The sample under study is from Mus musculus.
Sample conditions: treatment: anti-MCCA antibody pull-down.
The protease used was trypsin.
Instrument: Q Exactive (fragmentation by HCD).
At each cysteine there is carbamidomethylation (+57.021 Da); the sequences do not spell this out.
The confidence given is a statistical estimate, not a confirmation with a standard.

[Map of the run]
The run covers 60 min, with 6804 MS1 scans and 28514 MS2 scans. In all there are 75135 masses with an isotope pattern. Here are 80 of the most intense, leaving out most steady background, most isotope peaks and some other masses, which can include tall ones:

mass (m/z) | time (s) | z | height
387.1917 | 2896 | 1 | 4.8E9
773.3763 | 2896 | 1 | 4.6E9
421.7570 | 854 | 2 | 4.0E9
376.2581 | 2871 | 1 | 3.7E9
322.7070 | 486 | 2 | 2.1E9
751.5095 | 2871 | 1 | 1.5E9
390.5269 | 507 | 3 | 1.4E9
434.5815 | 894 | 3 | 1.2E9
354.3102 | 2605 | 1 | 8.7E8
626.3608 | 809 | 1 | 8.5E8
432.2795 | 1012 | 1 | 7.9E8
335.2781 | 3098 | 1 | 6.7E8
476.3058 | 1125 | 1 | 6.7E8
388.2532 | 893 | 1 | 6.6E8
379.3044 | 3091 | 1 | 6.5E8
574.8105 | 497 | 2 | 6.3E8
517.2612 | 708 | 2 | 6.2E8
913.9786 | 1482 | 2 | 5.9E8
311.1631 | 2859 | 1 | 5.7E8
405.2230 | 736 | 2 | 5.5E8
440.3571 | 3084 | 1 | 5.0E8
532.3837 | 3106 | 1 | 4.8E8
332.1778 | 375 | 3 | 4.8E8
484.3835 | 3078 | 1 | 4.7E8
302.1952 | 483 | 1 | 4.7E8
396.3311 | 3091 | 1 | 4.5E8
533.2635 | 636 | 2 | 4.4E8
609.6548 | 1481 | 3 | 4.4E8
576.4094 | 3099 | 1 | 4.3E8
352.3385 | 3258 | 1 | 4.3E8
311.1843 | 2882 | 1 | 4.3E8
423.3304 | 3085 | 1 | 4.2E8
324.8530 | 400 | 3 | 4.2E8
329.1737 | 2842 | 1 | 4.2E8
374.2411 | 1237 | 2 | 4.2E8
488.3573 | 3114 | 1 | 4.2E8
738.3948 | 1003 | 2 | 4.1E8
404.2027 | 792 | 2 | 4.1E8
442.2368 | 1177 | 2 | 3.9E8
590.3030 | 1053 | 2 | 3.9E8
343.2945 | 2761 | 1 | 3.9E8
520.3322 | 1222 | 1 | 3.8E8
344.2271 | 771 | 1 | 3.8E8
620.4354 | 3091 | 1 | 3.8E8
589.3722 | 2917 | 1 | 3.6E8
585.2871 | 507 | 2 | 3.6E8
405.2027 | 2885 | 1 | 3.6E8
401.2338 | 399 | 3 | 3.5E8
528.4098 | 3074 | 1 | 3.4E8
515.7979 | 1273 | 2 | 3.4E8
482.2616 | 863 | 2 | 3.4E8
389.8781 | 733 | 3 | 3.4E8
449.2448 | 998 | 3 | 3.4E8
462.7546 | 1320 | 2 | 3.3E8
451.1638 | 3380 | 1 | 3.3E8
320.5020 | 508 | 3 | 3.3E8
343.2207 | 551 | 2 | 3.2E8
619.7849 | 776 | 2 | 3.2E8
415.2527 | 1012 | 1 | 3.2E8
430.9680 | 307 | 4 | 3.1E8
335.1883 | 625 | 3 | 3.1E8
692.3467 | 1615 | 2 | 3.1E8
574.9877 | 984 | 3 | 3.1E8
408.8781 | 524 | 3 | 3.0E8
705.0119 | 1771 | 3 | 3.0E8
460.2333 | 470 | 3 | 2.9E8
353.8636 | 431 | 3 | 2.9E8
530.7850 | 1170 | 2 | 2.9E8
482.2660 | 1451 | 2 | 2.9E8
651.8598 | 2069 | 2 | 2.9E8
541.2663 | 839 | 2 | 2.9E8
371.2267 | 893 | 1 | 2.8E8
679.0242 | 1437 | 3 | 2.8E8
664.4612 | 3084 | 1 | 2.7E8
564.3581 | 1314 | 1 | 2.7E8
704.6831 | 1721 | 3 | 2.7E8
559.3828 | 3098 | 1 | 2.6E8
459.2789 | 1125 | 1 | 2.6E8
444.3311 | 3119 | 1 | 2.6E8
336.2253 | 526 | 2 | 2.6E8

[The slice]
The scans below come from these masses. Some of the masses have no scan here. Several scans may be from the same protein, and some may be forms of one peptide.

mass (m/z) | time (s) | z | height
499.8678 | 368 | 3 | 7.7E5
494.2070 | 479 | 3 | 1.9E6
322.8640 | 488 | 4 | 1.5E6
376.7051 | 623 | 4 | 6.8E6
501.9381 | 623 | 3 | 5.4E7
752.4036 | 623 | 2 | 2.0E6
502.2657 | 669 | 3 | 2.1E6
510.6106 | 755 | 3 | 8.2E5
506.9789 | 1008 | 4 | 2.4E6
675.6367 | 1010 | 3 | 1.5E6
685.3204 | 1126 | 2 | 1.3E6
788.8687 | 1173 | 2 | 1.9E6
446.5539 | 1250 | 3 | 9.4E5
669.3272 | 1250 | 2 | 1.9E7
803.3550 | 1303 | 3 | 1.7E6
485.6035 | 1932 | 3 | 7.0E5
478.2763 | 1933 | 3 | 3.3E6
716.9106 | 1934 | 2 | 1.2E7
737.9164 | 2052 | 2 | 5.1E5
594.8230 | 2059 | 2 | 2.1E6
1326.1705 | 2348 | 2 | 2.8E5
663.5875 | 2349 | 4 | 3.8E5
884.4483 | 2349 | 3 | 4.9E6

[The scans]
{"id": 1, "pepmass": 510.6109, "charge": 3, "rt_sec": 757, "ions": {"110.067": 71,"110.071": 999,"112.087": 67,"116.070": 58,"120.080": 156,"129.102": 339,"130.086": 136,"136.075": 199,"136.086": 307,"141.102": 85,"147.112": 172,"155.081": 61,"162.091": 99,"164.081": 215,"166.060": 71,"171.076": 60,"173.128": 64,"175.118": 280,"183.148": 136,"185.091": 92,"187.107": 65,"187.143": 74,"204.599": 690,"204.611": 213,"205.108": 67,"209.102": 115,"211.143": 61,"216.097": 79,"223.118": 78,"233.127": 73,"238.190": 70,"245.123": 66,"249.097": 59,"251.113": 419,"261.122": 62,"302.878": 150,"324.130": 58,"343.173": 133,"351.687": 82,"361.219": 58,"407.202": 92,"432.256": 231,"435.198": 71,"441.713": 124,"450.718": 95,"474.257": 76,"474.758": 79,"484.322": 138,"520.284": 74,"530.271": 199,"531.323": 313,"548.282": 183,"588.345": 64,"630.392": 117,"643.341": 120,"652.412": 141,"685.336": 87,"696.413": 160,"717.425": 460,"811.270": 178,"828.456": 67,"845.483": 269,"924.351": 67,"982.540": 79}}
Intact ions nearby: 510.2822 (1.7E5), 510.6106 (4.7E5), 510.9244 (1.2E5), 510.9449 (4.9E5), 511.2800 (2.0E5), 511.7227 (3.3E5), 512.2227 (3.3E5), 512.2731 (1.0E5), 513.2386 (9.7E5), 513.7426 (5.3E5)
Proposed sequence: (+26)-HSPSIHQSVVAVSR - high, 85%
Protein: Glycogen debranching enzyme (Agl, F8VPN4)
Fragment ions: 110.07: H immonium | 717.43: y7 | 251.11: b2 | 531.32: y5 | 136.09: a1 | 175.12: y1 | 845.48: y8 | 432.26: y4 | 164.08: b1 | 530.27: b5-H2O | 548.28: b5 | 343.17: b6(2+) | 441.71: b8-H2O(2+) | 630.39: y6 | 450.72: b8(2+) | 407.20: b7(2+) | 185.09: internal SP | 685.34: b6 | 216.10: internal QS | 982.54: y9 | 223.12: a2 | 520.28: a5 | 435.20: b4 | 112.09: R-NH3 immonium | 828.46: y8-NH3 | 245.12: y2-NH3 | 187.11: internal SV | 361.22: y3

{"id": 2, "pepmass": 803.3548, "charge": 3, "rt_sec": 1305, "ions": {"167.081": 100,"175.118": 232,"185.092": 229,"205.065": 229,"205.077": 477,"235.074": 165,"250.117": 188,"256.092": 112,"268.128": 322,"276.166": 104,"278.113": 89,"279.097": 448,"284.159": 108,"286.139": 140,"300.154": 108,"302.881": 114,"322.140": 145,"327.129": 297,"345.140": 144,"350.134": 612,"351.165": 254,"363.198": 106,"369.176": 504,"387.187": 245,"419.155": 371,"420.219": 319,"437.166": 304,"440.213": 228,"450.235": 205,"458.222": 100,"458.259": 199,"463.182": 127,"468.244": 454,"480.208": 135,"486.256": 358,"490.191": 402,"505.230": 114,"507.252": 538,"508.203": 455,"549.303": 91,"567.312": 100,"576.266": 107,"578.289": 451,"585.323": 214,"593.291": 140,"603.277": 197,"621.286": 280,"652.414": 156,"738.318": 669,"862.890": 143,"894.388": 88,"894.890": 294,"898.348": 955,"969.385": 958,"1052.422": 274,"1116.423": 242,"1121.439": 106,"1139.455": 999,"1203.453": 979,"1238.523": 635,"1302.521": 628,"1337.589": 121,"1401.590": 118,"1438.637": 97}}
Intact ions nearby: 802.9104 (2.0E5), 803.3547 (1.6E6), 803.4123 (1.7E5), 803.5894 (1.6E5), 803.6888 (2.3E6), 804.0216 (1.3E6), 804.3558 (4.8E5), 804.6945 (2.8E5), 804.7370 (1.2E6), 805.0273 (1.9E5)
Proposed sequence: SAYDALPSTTVVSM(ox)ACCASGSTR - very high, 99%
Protein: Glycogen debranching enzyme (Agl, F8VPN4)
Fragment ions: 1139.46: y11-CH4SO | 1203.45: y11 | 969.39: y9 | 898.35: y8 | 738.32: y7 | 1238.52: y12-CH4SO | 1302.52: y12 | 350.13: internal AYD | 507.25: y5 | 508.20: b5 | 578.29: y6 | 279.10: internal YD | 490.19: b5-H2O | 419.16: b4-H2O | 486.26: internal PSTTV | 268.13: internal PST-H2O | 420.22: y4 | 437.17: b4 | 621.29: b6 | 1052.42: y10-CH4SO | 387.19: internal PSTT | 1116.42: y10 | 175.12: y1 | 185.09: internal PS | 585.32: internal PSTTVV | 603.28: b6-H2O | 235.07: internal SM(ox) | 322.14: b3 | 593.29: a6 | 286.14: internal PST | 480.21: a5 | 1337.59: y13-CH4SO | 1401.59: y13 | 300.15: internal DAL | 363.20: y3 | 276.17: y2 | 167.08: internal PS-H2O | 1438.64: y14-CH4SO | 894.39: y17(2+)

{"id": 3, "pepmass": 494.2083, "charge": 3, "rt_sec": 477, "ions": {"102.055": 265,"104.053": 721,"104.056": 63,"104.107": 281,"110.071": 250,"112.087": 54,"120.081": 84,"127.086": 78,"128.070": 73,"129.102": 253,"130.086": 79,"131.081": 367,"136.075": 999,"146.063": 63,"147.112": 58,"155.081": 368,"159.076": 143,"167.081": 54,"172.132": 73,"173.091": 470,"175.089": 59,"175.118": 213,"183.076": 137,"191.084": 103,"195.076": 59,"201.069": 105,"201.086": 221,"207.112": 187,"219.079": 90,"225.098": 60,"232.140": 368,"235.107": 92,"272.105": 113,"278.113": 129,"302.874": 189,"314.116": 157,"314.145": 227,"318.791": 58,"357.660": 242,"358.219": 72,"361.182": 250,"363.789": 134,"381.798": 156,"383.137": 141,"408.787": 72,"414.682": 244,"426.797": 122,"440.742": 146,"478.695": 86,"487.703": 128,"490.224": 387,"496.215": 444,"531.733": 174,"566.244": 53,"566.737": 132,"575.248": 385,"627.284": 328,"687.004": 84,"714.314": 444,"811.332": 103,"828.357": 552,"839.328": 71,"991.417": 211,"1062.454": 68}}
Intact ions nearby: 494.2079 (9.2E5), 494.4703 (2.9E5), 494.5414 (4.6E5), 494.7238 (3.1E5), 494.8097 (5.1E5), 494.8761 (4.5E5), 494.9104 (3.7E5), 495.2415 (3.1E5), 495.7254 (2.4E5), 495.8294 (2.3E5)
Proposed sequence: EAMSAYNSHEEGR - very high, 99%
Protein: Glycogen debranching enzyme (Agl, F8VPN4)
Fragment ions: 136.08: Y immonium | 104.05: M immonium | 828.36: y7 | 173.09: a2 | 496.22: y8(2+) | 714.31: y6 | 490.22: y4 | 575.25: y10(2+) | 232.14: y2 | 131.08: internal SA-CO | 627.28: y5 | 102.06: a1 | 110.07: H immonium | 361.18: y3 | 414.68: y7(2+) | 357.66: y6(2+) | 314.15: y5(2+) | 201.09: b2 | 175.12: y1 | 991.42: y8 | 207.11: internal AY-CO | 531.73: y9(2+) | 314.12: b3-H2O | 159.08: internal SA | 183.08: b2-H2O | 566.74: y10-NH3(2+) | 278.11: internal YN | 487.70: y8-NH3(2+) | 201.07: internal MS-H2O | 191.08: internal MS-CO | 811.33: y7-NH3 | 235.11: internal AY | 219.08: internal MS | 1062.45: y9 | 225.10: internal SH | 112.09: R-NH3 immonium | 566.24: y10-H2O(2+)

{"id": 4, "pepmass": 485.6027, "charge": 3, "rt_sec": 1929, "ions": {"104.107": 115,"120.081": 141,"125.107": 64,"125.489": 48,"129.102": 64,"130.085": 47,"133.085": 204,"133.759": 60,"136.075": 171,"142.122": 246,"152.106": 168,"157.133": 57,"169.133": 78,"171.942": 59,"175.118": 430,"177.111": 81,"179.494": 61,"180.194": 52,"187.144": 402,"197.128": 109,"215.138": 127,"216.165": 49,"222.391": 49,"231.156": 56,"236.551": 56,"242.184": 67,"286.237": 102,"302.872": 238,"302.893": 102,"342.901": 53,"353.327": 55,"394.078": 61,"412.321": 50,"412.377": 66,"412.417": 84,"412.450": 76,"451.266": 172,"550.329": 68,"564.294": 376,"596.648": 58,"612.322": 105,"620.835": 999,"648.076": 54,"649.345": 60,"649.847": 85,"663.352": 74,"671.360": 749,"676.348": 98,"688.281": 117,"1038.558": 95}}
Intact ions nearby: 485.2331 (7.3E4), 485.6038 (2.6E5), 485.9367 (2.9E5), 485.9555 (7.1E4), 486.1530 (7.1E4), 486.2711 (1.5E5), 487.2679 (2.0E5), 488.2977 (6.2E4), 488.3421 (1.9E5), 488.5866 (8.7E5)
Proposed sequence: LTLAELNQVLYR with a sodium ion in place of a proton (+21.982 Da) (unlocalised) - high, 90%
Protein: Glycogen debranching enzyme (Agl, F8VPN4)
Fragment ions: 620.84: y10(2+) | 671.36: y11(2+) | 175.12: y1 | 187.14: a2 | 564.29: y9(2+) | 451.27: y3 | 136.08: Y immonium | 215.14: b2 | 197.13: b2-H2O | 612.32: y10-NH3(2+) | 550.33: y4

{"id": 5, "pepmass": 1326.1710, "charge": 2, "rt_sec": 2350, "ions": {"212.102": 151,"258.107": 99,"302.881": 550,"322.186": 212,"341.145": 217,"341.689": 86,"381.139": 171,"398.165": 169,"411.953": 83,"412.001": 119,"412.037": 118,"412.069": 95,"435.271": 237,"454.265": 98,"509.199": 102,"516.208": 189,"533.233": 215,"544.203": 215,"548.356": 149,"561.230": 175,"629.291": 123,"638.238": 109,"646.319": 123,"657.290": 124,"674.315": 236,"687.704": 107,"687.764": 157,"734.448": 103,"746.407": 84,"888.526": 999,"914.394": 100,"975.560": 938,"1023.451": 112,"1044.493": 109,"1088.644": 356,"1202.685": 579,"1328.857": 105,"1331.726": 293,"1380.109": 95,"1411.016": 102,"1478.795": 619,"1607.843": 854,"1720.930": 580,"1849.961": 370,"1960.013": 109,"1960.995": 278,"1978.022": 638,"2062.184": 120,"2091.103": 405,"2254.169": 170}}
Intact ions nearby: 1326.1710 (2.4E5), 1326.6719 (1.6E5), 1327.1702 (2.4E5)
Proposed sequence: GPNEYIQEIEFENLSPGSVIIFR - very high, 99%
Protein: Glycogen debranching enzyme (Agl, F8VPN4)
Fragment ions: 888.53: y8 | 975.56: y9 | 1607.84: y14 | 1978.02: y17 | 1478.80: y13 | 1720.93: y15 | 1202.69: y11 | 2091.10: y18 | 1849.96: y16 | 1088.64: y10 | 1331.73: y12 | 1961.00: y17-NH3 | 435.27: y3 | 674.32: b6 | 341.15: internal PNE | 533.23: a5 | 544.20: b5-NH3 | 322.19: y2 | 561.23: b5 | 381.14: b4-NH3 | 2254.17: y19 | 398.17: b4 | 212.10: internal PN | 548.36: y4 | 657.29: b6-NH3 | 646.32: a6 | 1044.49: b9 | 1960.01: y17-H2O | 734.45: y6 | 914.39: b8-NH3 | 258.11: internal QE | 454.27: internal PGSVI

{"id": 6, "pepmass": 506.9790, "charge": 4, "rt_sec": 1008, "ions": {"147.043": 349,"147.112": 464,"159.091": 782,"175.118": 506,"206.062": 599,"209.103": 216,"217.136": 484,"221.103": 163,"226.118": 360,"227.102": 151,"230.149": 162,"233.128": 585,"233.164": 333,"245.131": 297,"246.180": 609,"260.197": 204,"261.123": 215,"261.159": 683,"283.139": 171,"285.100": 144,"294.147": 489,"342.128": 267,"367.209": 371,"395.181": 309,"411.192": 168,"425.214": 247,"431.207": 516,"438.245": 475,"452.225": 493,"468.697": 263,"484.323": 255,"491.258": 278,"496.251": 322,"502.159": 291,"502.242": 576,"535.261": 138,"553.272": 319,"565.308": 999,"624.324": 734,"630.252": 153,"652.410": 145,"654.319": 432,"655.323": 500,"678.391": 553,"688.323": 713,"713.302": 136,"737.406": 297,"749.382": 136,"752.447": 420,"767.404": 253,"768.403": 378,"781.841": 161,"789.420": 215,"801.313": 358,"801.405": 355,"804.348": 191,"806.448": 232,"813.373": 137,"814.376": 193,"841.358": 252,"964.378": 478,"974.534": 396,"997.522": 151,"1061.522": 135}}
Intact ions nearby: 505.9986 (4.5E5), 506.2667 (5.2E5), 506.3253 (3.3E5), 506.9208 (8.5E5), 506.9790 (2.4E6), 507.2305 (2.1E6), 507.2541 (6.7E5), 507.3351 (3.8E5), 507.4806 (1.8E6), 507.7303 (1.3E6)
Proposed sequence: YGNKPEDCPYLWAHM(ox)K - very high, 99%
Protein: Glycogen debranching enzyme (Agl, F8VPN4)
Fragment ions: 159.09: W immonium | 624.32: y5-CH4SO | 688.32: y5 | 502.24: y4 | 431.21: y3 | 294.15: y2 | 964.38: b8 | 438.25: y4-CH4SO | 147.11: y1 | 367.21: y3-CH4SO | 801.41: y6 | 395.18: internal WAH | 737.41: y6-CH4SO | 502.16: internal PEDC | 342.13: internal PED | 804.35: b7 | 230.15: y2-CH4SO | 781.84: y12(2+) | 997.52: y8-CH4SO | 1061.52: y8

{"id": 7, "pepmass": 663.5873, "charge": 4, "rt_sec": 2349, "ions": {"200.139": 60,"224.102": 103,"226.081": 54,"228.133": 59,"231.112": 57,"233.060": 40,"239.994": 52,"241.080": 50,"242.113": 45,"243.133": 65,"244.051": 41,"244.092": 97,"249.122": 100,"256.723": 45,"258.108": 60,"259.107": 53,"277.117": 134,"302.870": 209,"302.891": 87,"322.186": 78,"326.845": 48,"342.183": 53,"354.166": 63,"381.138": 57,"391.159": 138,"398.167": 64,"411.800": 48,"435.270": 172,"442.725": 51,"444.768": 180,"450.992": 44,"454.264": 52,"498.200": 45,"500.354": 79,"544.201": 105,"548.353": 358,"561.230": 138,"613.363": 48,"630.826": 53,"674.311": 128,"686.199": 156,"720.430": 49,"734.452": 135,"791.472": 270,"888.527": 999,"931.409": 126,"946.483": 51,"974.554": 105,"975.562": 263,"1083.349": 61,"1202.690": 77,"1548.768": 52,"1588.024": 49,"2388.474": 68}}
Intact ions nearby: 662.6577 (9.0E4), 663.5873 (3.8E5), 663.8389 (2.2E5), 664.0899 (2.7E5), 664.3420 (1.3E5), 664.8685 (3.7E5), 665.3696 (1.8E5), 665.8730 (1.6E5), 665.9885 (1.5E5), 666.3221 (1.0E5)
Same neutral mass as scan 5, at another charge and at about the same time. The peaks in common include that scan's b6, y2, y3, y4, y6, y8, y9 and y11.
Proposed sequence: GPNEYIQEIEFENLSPGSVIIFR - very high, 99%
Protein: Glycogen debranching enzyme (Agl, F8VPN4)
Fragment ions: 888.53: y8 | 548.35: y4 | 791.47: y7 | 975.56: y9 | 444.77: y8(2+) | 435.27: y3 | 391.16: internal FEN | 561.23: b5 | 734.45: y6 | 277.12: internal EF | 674.31: b6 | 931.41: b8 | 544.20: b5-NH3 | 224.10: internal SPG-H2O | 249.12: internal EF-CO | 244.09: internal NE | 322.19: y2 | 1202.69: y11 | 243.13: internal EI | 398.17: b4 | 258.11: internal QE | 200.14: internal NL-CO | 228.13: internal NL | 381.14: b4-NH3 | 226.08: internal NE-H2O | 259.11: internal EF-H2O | 454.26: internal PGSVI | 242.11: internal SPG

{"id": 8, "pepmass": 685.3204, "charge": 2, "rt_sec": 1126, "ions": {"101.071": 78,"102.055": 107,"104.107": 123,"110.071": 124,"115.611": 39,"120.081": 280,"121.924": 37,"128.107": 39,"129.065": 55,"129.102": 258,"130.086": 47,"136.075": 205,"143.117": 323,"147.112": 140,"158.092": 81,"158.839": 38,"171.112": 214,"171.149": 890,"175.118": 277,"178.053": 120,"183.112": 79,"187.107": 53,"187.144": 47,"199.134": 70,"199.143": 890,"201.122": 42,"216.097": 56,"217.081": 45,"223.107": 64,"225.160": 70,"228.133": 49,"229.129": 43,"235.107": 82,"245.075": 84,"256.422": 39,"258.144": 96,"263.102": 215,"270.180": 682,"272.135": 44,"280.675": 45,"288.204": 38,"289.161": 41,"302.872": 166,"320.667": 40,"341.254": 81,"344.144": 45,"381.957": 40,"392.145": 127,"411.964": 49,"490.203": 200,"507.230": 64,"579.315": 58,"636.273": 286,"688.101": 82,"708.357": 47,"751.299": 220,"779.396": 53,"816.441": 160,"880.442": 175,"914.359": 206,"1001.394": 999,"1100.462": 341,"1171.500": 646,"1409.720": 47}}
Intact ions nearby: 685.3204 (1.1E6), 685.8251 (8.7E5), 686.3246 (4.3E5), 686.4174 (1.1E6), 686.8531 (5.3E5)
Proposed sequence: VVAVSYDEW(diox)NR - high, 90%
Protein: Glycogen debranching enzyme (Agl, F8VPN4)
Fragment ions: 1001.39: y7 | 171.15: a2 | 199.14: b2 | 270.18: b3 | 1171.50: y9 | 1100.46: y8 | 143.12: internal VA-CO | 636.27: y4 | 175.12: y1 | 751.30: y5 | 171.11: internal VA | 914.36: y6 | 136.08: Y immonium | 490.20: y3-NH3 | 102.06: E immonium | 258.14: internal AVS | 245.08: internal DE | 158.09: y1-NH3 | 507.23: y3 | 187.11: internal VS | 217.08: internal DE-CO | 272.14: y2-NH3 | 289.16: y2

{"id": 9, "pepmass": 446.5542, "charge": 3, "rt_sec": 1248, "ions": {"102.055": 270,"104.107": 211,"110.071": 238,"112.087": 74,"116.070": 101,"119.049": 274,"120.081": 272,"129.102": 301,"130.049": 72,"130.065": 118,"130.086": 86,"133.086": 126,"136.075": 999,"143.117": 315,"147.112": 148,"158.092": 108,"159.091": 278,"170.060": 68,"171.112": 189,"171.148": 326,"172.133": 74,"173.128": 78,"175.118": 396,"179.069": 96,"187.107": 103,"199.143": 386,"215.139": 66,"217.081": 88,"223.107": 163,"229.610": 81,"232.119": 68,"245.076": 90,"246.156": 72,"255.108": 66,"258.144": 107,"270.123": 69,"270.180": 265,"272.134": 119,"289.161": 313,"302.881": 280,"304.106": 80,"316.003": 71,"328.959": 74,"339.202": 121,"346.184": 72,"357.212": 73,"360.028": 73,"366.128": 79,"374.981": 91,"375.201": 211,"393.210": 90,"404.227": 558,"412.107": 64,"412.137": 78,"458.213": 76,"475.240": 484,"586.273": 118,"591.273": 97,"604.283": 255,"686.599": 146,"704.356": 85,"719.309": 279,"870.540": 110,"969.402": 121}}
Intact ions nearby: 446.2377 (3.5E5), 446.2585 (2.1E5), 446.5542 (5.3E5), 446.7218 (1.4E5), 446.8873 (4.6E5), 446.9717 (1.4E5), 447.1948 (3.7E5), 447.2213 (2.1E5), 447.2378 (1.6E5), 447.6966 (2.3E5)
Compared with scan 8, the neutral mass is about 31.99 Da lighter. The peaks in common include that scan's b2, b3, y1 and y2. Shifted by that mass: that scan's y3 to 475.24, y4 to 604.28, y5 to 719.31, y7 to 969.40.
Proposed sequence: VVAVSYDEWNR - very high, 99%
Protein: Glycogen debranching enzyme (Agl, F8VPN4)
Fragment ions: 136.08: Y immonium | 475.24: y3 | 175.12: y1 | 199.14: b2 | 171.15: a2 | 143.12: internal VA-CO | 289.16: y2 | 719.31: y5 | 159.09: W immonium | 102.06: E immonium | 270.18: b3 | 604.28: y4 | 171.11: internal VA | 969.40: y7 | 272.13: y2-NH3 | 586.27: y4-H2O | 158.09: y1-NH3 | 258.14: internal AVS | 187.11: internal VS | 245.08: internal DE | 217.08: internal DE-CO | 229.61: y3-NH3(2+) | 366.13: internal SYD | 458.21: y3-NH3 | 112.09: R-NH3 immonium | 357.21: internal VAVS

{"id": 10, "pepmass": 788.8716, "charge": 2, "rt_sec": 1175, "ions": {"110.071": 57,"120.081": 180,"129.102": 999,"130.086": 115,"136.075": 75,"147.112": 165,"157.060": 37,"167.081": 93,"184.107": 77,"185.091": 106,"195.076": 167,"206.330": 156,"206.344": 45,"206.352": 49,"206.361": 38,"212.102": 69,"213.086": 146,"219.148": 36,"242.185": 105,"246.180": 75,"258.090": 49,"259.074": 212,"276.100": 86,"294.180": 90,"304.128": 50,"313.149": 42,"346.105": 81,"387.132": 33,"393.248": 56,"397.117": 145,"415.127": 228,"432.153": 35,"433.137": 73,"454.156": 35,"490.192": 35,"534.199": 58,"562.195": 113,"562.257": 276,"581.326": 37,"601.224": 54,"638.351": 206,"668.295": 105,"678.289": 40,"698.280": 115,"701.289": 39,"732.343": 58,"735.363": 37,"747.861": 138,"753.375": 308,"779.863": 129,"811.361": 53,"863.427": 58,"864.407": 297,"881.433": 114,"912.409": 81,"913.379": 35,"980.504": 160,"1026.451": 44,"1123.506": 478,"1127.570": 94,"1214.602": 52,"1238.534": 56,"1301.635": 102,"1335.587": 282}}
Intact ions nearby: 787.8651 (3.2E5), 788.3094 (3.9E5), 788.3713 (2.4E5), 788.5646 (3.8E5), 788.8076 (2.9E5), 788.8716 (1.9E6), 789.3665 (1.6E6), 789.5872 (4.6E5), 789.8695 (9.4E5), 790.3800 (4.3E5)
Proposed sequence: QM(ox)SSFVQN(deam)GSTFVK - very high, 99%
Protein: Glycogen debranching enzyme (Agl, F8VPN4)
Fragment ions: 129.10: y1-H2O | 753.38: y7 | 864.41: y8-NH3 | 259.07: b2-NH3 | 638.35: y6 | 120.08: F immonium | 147.11: y1 | 980.50: y9 | 779.86: p-H2O(2+) | 130.09: y1-NH3 | 881.43: y8 | 1301.64: y12 | 1127.57: y10 | 276.10: b2 | 346.11: b3-NH3 | 246.18: y2 | 433.14: b4-NH3 | 212.10: b2-CH4SO | 863.43: y8-H2O | 393.25: y3 | 1214.60: y11 | 258.09: b2-H2O | 678.29: b6-H2O | 581.33: y5 | 735.36: y7-H2O | 432.15: b4-H2O

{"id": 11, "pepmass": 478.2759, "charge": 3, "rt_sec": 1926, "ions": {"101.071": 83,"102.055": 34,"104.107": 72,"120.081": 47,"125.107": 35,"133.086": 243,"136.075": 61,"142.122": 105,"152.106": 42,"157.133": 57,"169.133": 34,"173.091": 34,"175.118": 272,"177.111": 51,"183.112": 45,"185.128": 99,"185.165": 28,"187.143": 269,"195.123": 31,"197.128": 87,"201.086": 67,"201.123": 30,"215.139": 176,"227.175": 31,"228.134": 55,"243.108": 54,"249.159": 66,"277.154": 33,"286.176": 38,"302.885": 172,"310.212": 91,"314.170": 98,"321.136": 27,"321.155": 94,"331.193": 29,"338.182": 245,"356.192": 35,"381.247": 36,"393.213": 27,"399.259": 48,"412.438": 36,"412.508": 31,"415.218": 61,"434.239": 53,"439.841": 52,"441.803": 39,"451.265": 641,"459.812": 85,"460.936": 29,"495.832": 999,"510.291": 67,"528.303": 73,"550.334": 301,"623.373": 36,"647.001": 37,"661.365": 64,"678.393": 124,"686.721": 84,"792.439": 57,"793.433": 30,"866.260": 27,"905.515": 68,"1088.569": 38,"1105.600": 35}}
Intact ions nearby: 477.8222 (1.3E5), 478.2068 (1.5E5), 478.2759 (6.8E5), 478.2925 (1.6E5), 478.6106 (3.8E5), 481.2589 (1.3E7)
Compared with scan 4, this peptide measures about 21.98 Da lighter. The peaks in common include that scan's b2, y1, y3 and y4.
Proposed sequence: LTLAELNQVLYR - very high, 99%
Protein: Glycogen debranching enzyme (Agl, F8VPN4)
Fragment ions: 451.27: y3 | 550.33: y4 | 175.12: y1 | 187.14: a2 | 338.18: y2 | 215.14: b2 | 678.39: y5 | 185.13: internal LA | 314.17: internal LAE | 321.16: y2-NH3 | 310.21: b3-H2O | 197.13: b2-H2O | 101.07: Q immonium | 528.30: b5 | 905.52: y7 | 510.29: b5-H2O | 201.09: internal AE | 249.16: internal LY-CO | 661.37: y5-NH3 | 415.22: internal TLAE | 136.08: Y immonium | 157.13: internal LA-CO | 792.44: y6 | 228.13: internal LN | 243.11: internal NQ | 434.24: y3-NH3 | 399.26: b4 | 286.18: internal TLA | 1088.57: y9-NH3 | 381.25: b4-H2O | 623.37: b6-H2O | 356.19: internal LNQ | 1105.60: y9 | 173.09: internal AE-CO | 102.06: E immonium | 277.15: internal LY

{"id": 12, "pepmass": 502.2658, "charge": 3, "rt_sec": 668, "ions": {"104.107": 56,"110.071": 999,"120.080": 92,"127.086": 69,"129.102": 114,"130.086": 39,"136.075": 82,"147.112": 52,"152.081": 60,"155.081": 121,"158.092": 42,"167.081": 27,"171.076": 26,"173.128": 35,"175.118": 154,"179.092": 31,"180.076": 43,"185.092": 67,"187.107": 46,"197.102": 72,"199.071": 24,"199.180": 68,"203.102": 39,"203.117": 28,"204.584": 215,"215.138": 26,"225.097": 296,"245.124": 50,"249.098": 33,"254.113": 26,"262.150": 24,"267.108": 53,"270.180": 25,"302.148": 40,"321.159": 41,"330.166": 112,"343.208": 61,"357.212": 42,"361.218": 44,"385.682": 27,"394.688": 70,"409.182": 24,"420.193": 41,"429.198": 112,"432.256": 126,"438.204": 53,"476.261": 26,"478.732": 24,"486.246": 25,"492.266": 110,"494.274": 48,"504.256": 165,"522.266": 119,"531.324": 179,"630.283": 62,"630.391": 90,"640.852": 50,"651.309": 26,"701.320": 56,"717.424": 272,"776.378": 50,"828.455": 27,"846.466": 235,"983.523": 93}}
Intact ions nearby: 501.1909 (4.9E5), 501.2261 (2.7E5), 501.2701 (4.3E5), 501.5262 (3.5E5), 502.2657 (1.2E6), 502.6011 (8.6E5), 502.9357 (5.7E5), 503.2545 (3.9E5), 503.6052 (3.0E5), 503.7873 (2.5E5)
Compared with scan 1, the neutral mass is about 25.04 Da lighter. Shared peaks include scan 1's y1, y3, y4, y5, y6 and y7. Shifted by that mass, divided by the ion's charge: scan 1's b7(2+) to 394.69, b8(2+) to 438.20.
Proposed sequence: HSPSIHQ(deam)SVVAVSR - very high, 99%
Protein: Glycogen debranching enzyme (Agl, F8VPN4)
Fragment ions: 110.07: H immonium | 225.10: b2 | 717.42: y7 | 846.47: y8 | 531.32: y5 | 504.26: b5-H2O | 175.12: y1 | 432.26: y4 | 522.27: b5 | 429.20: b8-H2O(2+) | 330.17: b6(2+) | 492.27: y9(2+) | 983.52: y9 | 630.39: y6 | 197.10: a2 | 394.69: b7(2+) | 185.09: internal SP | 343.21: y3-H2O | 438.20: b8(2+) | 267.11: internal HQ(deam) | 640.85: y12(2+) | 245.12: y2-NH3 | 494.27: a5 | 187.11: internal SV | 361.22: y3 | 357.21: internal SVVA | 158.09: y1-NH3 | 321.16: b6-H2O(2+) | 385.68: b7-H2O(2+) | 167.08: internal SP-H2O | 828.46: y8-H2O | 651.31: internal PSIHQ(deam)S | 270.18: internal VVA | 478.73: b9-H2O(2+) | 262.15: y2 | 409.18: b4

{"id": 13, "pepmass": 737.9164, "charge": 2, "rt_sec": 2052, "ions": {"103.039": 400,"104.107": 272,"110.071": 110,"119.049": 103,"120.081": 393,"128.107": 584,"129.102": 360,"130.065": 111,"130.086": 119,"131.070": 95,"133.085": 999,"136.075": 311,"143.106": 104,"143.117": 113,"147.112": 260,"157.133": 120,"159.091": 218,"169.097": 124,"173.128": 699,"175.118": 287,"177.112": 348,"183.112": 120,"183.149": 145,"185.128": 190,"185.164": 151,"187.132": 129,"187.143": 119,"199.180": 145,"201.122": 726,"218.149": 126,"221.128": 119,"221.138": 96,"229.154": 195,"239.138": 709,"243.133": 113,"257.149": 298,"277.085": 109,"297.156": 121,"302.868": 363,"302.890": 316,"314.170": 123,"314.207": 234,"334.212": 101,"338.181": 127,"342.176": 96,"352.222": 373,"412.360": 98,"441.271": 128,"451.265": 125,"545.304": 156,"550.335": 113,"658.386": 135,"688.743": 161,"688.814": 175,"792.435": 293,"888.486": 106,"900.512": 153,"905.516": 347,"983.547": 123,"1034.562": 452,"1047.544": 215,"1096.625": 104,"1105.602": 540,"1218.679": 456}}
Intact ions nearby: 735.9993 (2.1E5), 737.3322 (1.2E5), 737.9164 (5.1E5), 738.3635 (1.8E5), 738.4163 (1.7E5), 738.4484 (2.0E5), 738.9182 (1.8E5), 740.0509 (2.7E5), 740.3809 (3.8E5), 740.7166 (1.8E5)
Compared with scan 11, this peptide measures about 42.01 Da heavier. The peaks in common include that scan's y1, y2, y3, y4, y6, y7 and y9. Shifted by that mass: scan 11's b2 to 257.15, b4 to 441.27.
Proposed sequence: (ac)-LTLAELNQVLYR - moderate, 80%
Protein: Glycogen debranching enzyme (Agl, F8VPN4), if the peptide is right
Fragment ions: 239.14: b2-H2O | 128.11: a1 | 1105.60: y9 | 1218.68: y10 | 1034.56: y8 | 352.22: b3-H2O | 905.52: y7 | 136.08: Y immonium | 257.15: b2 | 792.44: y6 | 175.12: y1 | 229.15: a2 | 441.27: b4 | 338.18: y2 | 451.27: y3 | 314.17: internal LAE | 550.34: y4 | 888.49: y7-NH3 | 342.18: internal NQV

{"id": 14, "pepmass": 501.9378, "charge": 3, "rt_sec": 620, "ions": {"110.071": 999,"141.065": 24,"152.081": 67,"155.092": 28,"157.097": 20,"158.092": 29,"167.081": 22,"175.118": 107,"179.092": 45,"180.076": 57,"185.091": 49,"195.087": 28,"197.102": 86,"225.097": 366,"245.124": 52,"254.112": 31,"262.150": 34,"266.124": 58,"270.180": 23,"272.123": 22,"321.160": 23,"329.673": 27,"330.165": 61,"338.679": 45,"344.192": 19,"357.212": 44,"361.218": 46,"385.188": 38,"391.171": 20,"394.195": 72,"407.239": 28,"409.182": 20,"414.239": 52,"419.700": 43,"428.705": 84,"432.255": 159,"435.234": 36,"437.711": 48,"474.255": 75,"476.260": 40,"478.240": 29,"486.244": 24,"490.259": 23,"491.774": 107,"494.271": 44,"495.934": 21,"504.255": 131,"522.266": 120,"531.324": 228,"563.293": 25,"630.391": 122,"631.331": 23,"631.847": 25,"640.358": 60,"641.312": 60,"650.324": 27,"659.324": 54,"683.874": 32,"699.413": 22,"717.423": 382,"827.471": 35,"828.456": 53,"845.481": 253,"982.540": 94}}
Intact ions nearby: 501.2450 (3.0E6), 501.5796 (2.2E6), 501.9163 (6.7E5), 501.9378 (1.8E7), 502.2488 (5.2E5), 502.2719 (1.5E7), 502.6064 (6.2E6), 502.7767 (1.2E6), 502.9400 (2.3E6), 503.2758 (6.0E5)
Compared with scan 12, the neutral mass is about 0.98 Da lighter. Recurring here: that scan's b6(2+), y1, y2, y3, y4, y5, y6 and y7. Moved by the same mass, divided by the ion's charge: that scan's b7(2+) to 394.20, b8(2+) to 437.71, y8 to 845.48, y9 to 982.54, y9(2+) to 491.77.
Proposed sequence: HSPSIHQSVVAVSR - very high, 99%
Protein: Glycogen debranching enzyme (Agl, F8VPN4)
Fragment ions: 110.07: H immonium | 717.42: y7 | 225.10: b2 | 845.48: y8 | 531.32: y5 | 432.26: y4 | 504.26: b5-H2O | 630.39: y6 | 522.27: b5 | 491.77: y9(2+) | 175.12: y1 | 982.54: y9 | 197.10: a2 | 428.71: b8-H2O(2+) | 394.20: b7(2+) | 330.17: b6(2+) | 640.36: y12(2+) | 641.31: b6-H2O | 266.12: internal HQ | 659.32: b6 | 828.46: y8-NH3 | 245.12: y2-NH3 | 185.09: internal SP | 437.71: b8(2+) | 361.22: y3 | 494.27: a5 | 357.21: internal SVVA | 385.19: b7-H2O(2+) | 435.23: internal PSIH | 827.47: y8-H2O | 262.15: y2 | 683.87: y13(2+) | 254.11: internal SPS-H2O | 478.24: b9-H2O(2+) | 158.09: y1-NH3 | 650.32: internal PSIHQS | 563.29: b11-H2O(2+) | 631.85: y12-NH3(2+) | 321.16: b6-H2O(2+) | 270.18: internal VVA | 631.33: a6 | 272.12: internal SPS | 167.08: internal SP-H2O | 699.41: y7-H2O | 495.93: p-H2O(3+) | 409.18: b4 | 157.10: internal SP-CO | 391.17: b4-H2O | 344.19: y3-NH3

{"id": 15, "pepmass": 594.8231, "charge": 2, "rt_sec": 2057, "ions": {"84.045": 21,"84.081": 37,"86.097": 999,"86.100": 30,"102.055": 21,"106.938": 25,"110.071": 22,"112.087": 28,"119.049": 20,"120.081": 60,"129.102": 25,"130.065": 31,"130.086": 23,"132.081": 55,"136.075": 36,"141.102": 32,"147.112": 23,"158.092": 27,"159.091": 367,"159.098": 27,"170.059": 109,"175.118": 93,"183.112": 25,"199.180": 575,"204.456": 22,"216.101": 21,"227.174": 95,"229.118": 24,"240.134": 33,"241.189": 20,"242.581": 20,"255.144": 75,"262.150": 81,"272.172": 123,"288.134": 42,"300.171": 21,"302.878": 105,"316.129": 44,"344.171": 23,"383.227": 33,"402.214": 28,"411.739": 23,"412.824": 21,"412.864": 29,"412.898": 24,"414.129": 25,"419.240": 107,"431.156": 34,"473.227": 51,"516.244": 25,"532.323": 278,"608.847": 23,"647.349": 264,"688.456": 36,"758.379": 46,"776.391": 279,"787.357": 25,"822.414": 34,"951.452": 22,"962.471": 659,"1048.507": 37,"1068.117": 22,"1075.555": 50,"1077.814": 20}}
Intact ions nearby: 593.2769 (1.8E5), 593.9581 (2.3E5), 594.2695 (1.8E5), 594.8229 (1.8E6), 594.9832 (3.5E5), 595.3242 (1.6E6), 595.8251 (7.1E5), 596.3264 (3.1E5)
Proposed sequence: IIWEDIFPR - very high, 99%
Protein: Glycogen debranching enzyme (Agl, F8VPN4)
Fragment ions: 86.10: L/I immonium | 962.47: y7 | 199.18: a2 | 159.09: W immonium | 776.39: y6 | 532.32: y4 | 647.35: y5 | 272.17: y2 | 419.24: y3 | 227.17: b2 | 175.12: y1 | 255.14: y2-NH3 | 120.08: F immonium | 473.23: y7-NH3(2+) | 1075.56: y8 | 758.38: y6-H2O | 316.13: internal WE | 288.13: internal WE-CO | 431.16: internal WED | 402.21: y3-NH3 | 112.09: R-NH3 immonium | 158.09: y1-NH3 | 229.12: internal DI | 102.06: E immonium | 84.05: E-H2O immonium | 300.17: internal IW

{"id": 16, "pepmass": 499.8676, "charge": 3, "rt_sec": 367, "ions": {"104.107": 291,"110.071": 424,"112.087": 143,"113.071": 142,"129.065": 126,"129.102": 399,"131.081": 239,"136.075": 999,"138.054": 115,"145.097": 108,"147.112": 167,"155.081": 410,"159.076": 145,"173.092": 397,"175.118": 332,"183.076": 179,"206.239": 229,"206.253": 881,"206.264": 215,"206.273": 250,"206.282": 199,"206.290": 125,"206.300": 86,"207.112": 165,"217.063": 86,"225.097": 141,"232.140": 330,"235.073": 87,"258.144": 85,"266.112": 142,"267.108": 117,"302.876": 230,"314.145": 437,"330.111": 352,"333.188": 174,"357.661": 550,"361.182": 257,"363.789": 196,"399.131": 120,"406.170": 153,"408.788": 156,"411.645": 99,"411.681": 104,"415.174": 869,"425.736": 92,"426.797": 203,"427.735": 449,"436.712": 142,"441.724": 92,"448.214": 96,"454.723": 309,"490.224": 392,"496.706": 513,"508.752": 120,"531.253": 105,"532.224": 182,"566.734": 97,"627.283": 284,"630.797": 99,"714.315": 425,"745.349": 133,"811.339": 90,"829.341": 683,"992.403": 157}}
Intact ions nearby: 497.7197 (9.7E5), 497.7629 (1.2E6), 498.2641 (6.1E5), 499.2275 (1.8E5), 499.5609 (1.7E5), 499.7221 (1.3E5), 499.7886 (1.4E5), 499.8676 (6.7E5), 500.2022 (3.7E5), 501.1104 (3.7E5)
Against scan 3, the neutral mass is about 16.98 Da heavier. Recurring here: scan 3's y1, y2, y3, y4, y5, y5(2+), y6 and y6(2+).
Proposed sequence: EAM(ox)SAYN(deam)SHEEGR - very high, 99%
Protein: Glycogen debranching enzyme (Agl, F8VPN4)
Fragment ions: 136.08: Y immonium | 415.17: y7(2+) | 829.34: y7 | 357.66: y6(2+) | 496.71: y8(2+) | 314.15: y5(2+) | 714.32: y6 | 110.07: H immonium | 173.09: a2 | 490.22: y4 | 330.11: b3-H2O | 175.12: y1 | 232.14: y2 | 627.28: y5 | 361.18: y3 | 131.08: internal SA-CO | 532.22: y9(2+) | 183.08: b2-H2O | 992.40: y8 | 406.17: y7-H2O(2+) | 159.08: internal SA | 112.09: R-NH3 immonium | 225.10: internal SH | 267.11: internal HE | 566.73: y10-H2O(2+) | 235.07: internal M(ox)S | 217.06: internal M(ox)S-H2O

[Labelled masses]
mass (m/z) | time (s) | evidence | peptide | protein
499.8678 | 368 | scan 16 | EAM(ox)SAYN(deam)SHEEGR | Agl
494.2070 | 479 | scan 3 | EAMSAYNSHEEGR | Agl
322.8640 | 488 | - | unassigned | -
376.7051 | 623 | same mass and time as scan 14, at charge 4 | HSPSIHQSVVAVSR | Agl
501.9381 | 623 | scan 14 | HSPSIHQSVVAVSR | Agl
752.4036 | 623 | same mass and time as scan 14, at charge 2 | HSPSIHQSVVAVSR | Agl
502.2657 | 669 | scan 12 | HSPSIHQ(deam)SVVAVSR | Agl
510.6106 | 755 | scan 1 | (+26)-HSPSIHQSVVAVSR | Agl
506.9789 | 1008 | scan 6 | YGNKPEDCPYLWAHM(ox)K | Agl
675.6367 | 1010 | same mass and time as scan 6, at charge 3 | YGNKPEDCPYLWAHM(ox)K | Agl
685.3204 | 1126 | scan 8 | VVAVSYDEW(diox)NR | Agl
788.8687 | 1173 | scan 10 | QM(ox)SSFVQN(deam)GSTFVK | Agl
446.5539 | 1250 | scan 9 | VVAVSYDEWNR | Agl
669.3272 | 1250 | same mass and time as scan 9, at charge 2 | VVAVSYDEWNR | Agl
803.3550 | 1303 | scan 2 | SAYDALPSTTVVSM(ox)ACCASGSTR | Agl
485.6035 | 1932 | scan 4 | LTLAELNQVLYR plus a sodium ion in place of a proton (+21.982 Da), site not determined | Agl
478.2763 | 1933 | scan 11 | LTLAELNQVLYR | Agl
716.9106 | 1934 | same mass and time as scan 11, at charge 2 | LTLAELNQVLYR | Agl
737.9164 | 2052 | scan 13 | (ac)-LTLAELNQVLYR (uncertain) | Agl, if the peptide is right
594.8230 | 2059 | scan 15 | IIWEDIFPR | Agl
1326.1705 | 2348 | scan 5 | GPNEYIQEIEFENLSPGSVIIFR | Agl
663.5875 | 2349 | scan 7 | GPNEYIQEIEFENLSPGSVIIFR | Agl
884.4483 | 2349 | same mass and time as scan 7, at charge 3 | GPNEYIQEIEFENLSPGSVIIFR | Agl

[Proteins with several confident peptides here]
- Scans 1, 2, 3, 4, 5, 6, 7, 8, 9, 10, 11, 12, 14, 15 and 16: 9 peptides of Glycogen debranching enzyme (Agl, F8VPN4). These scans cover residues 287-295, 495-510, 579-591, 636-658, 735-748, 827-849, 899-910, 1025-1038 and 1319-1329 of its 1532 residues. Scan 13 may belong here too.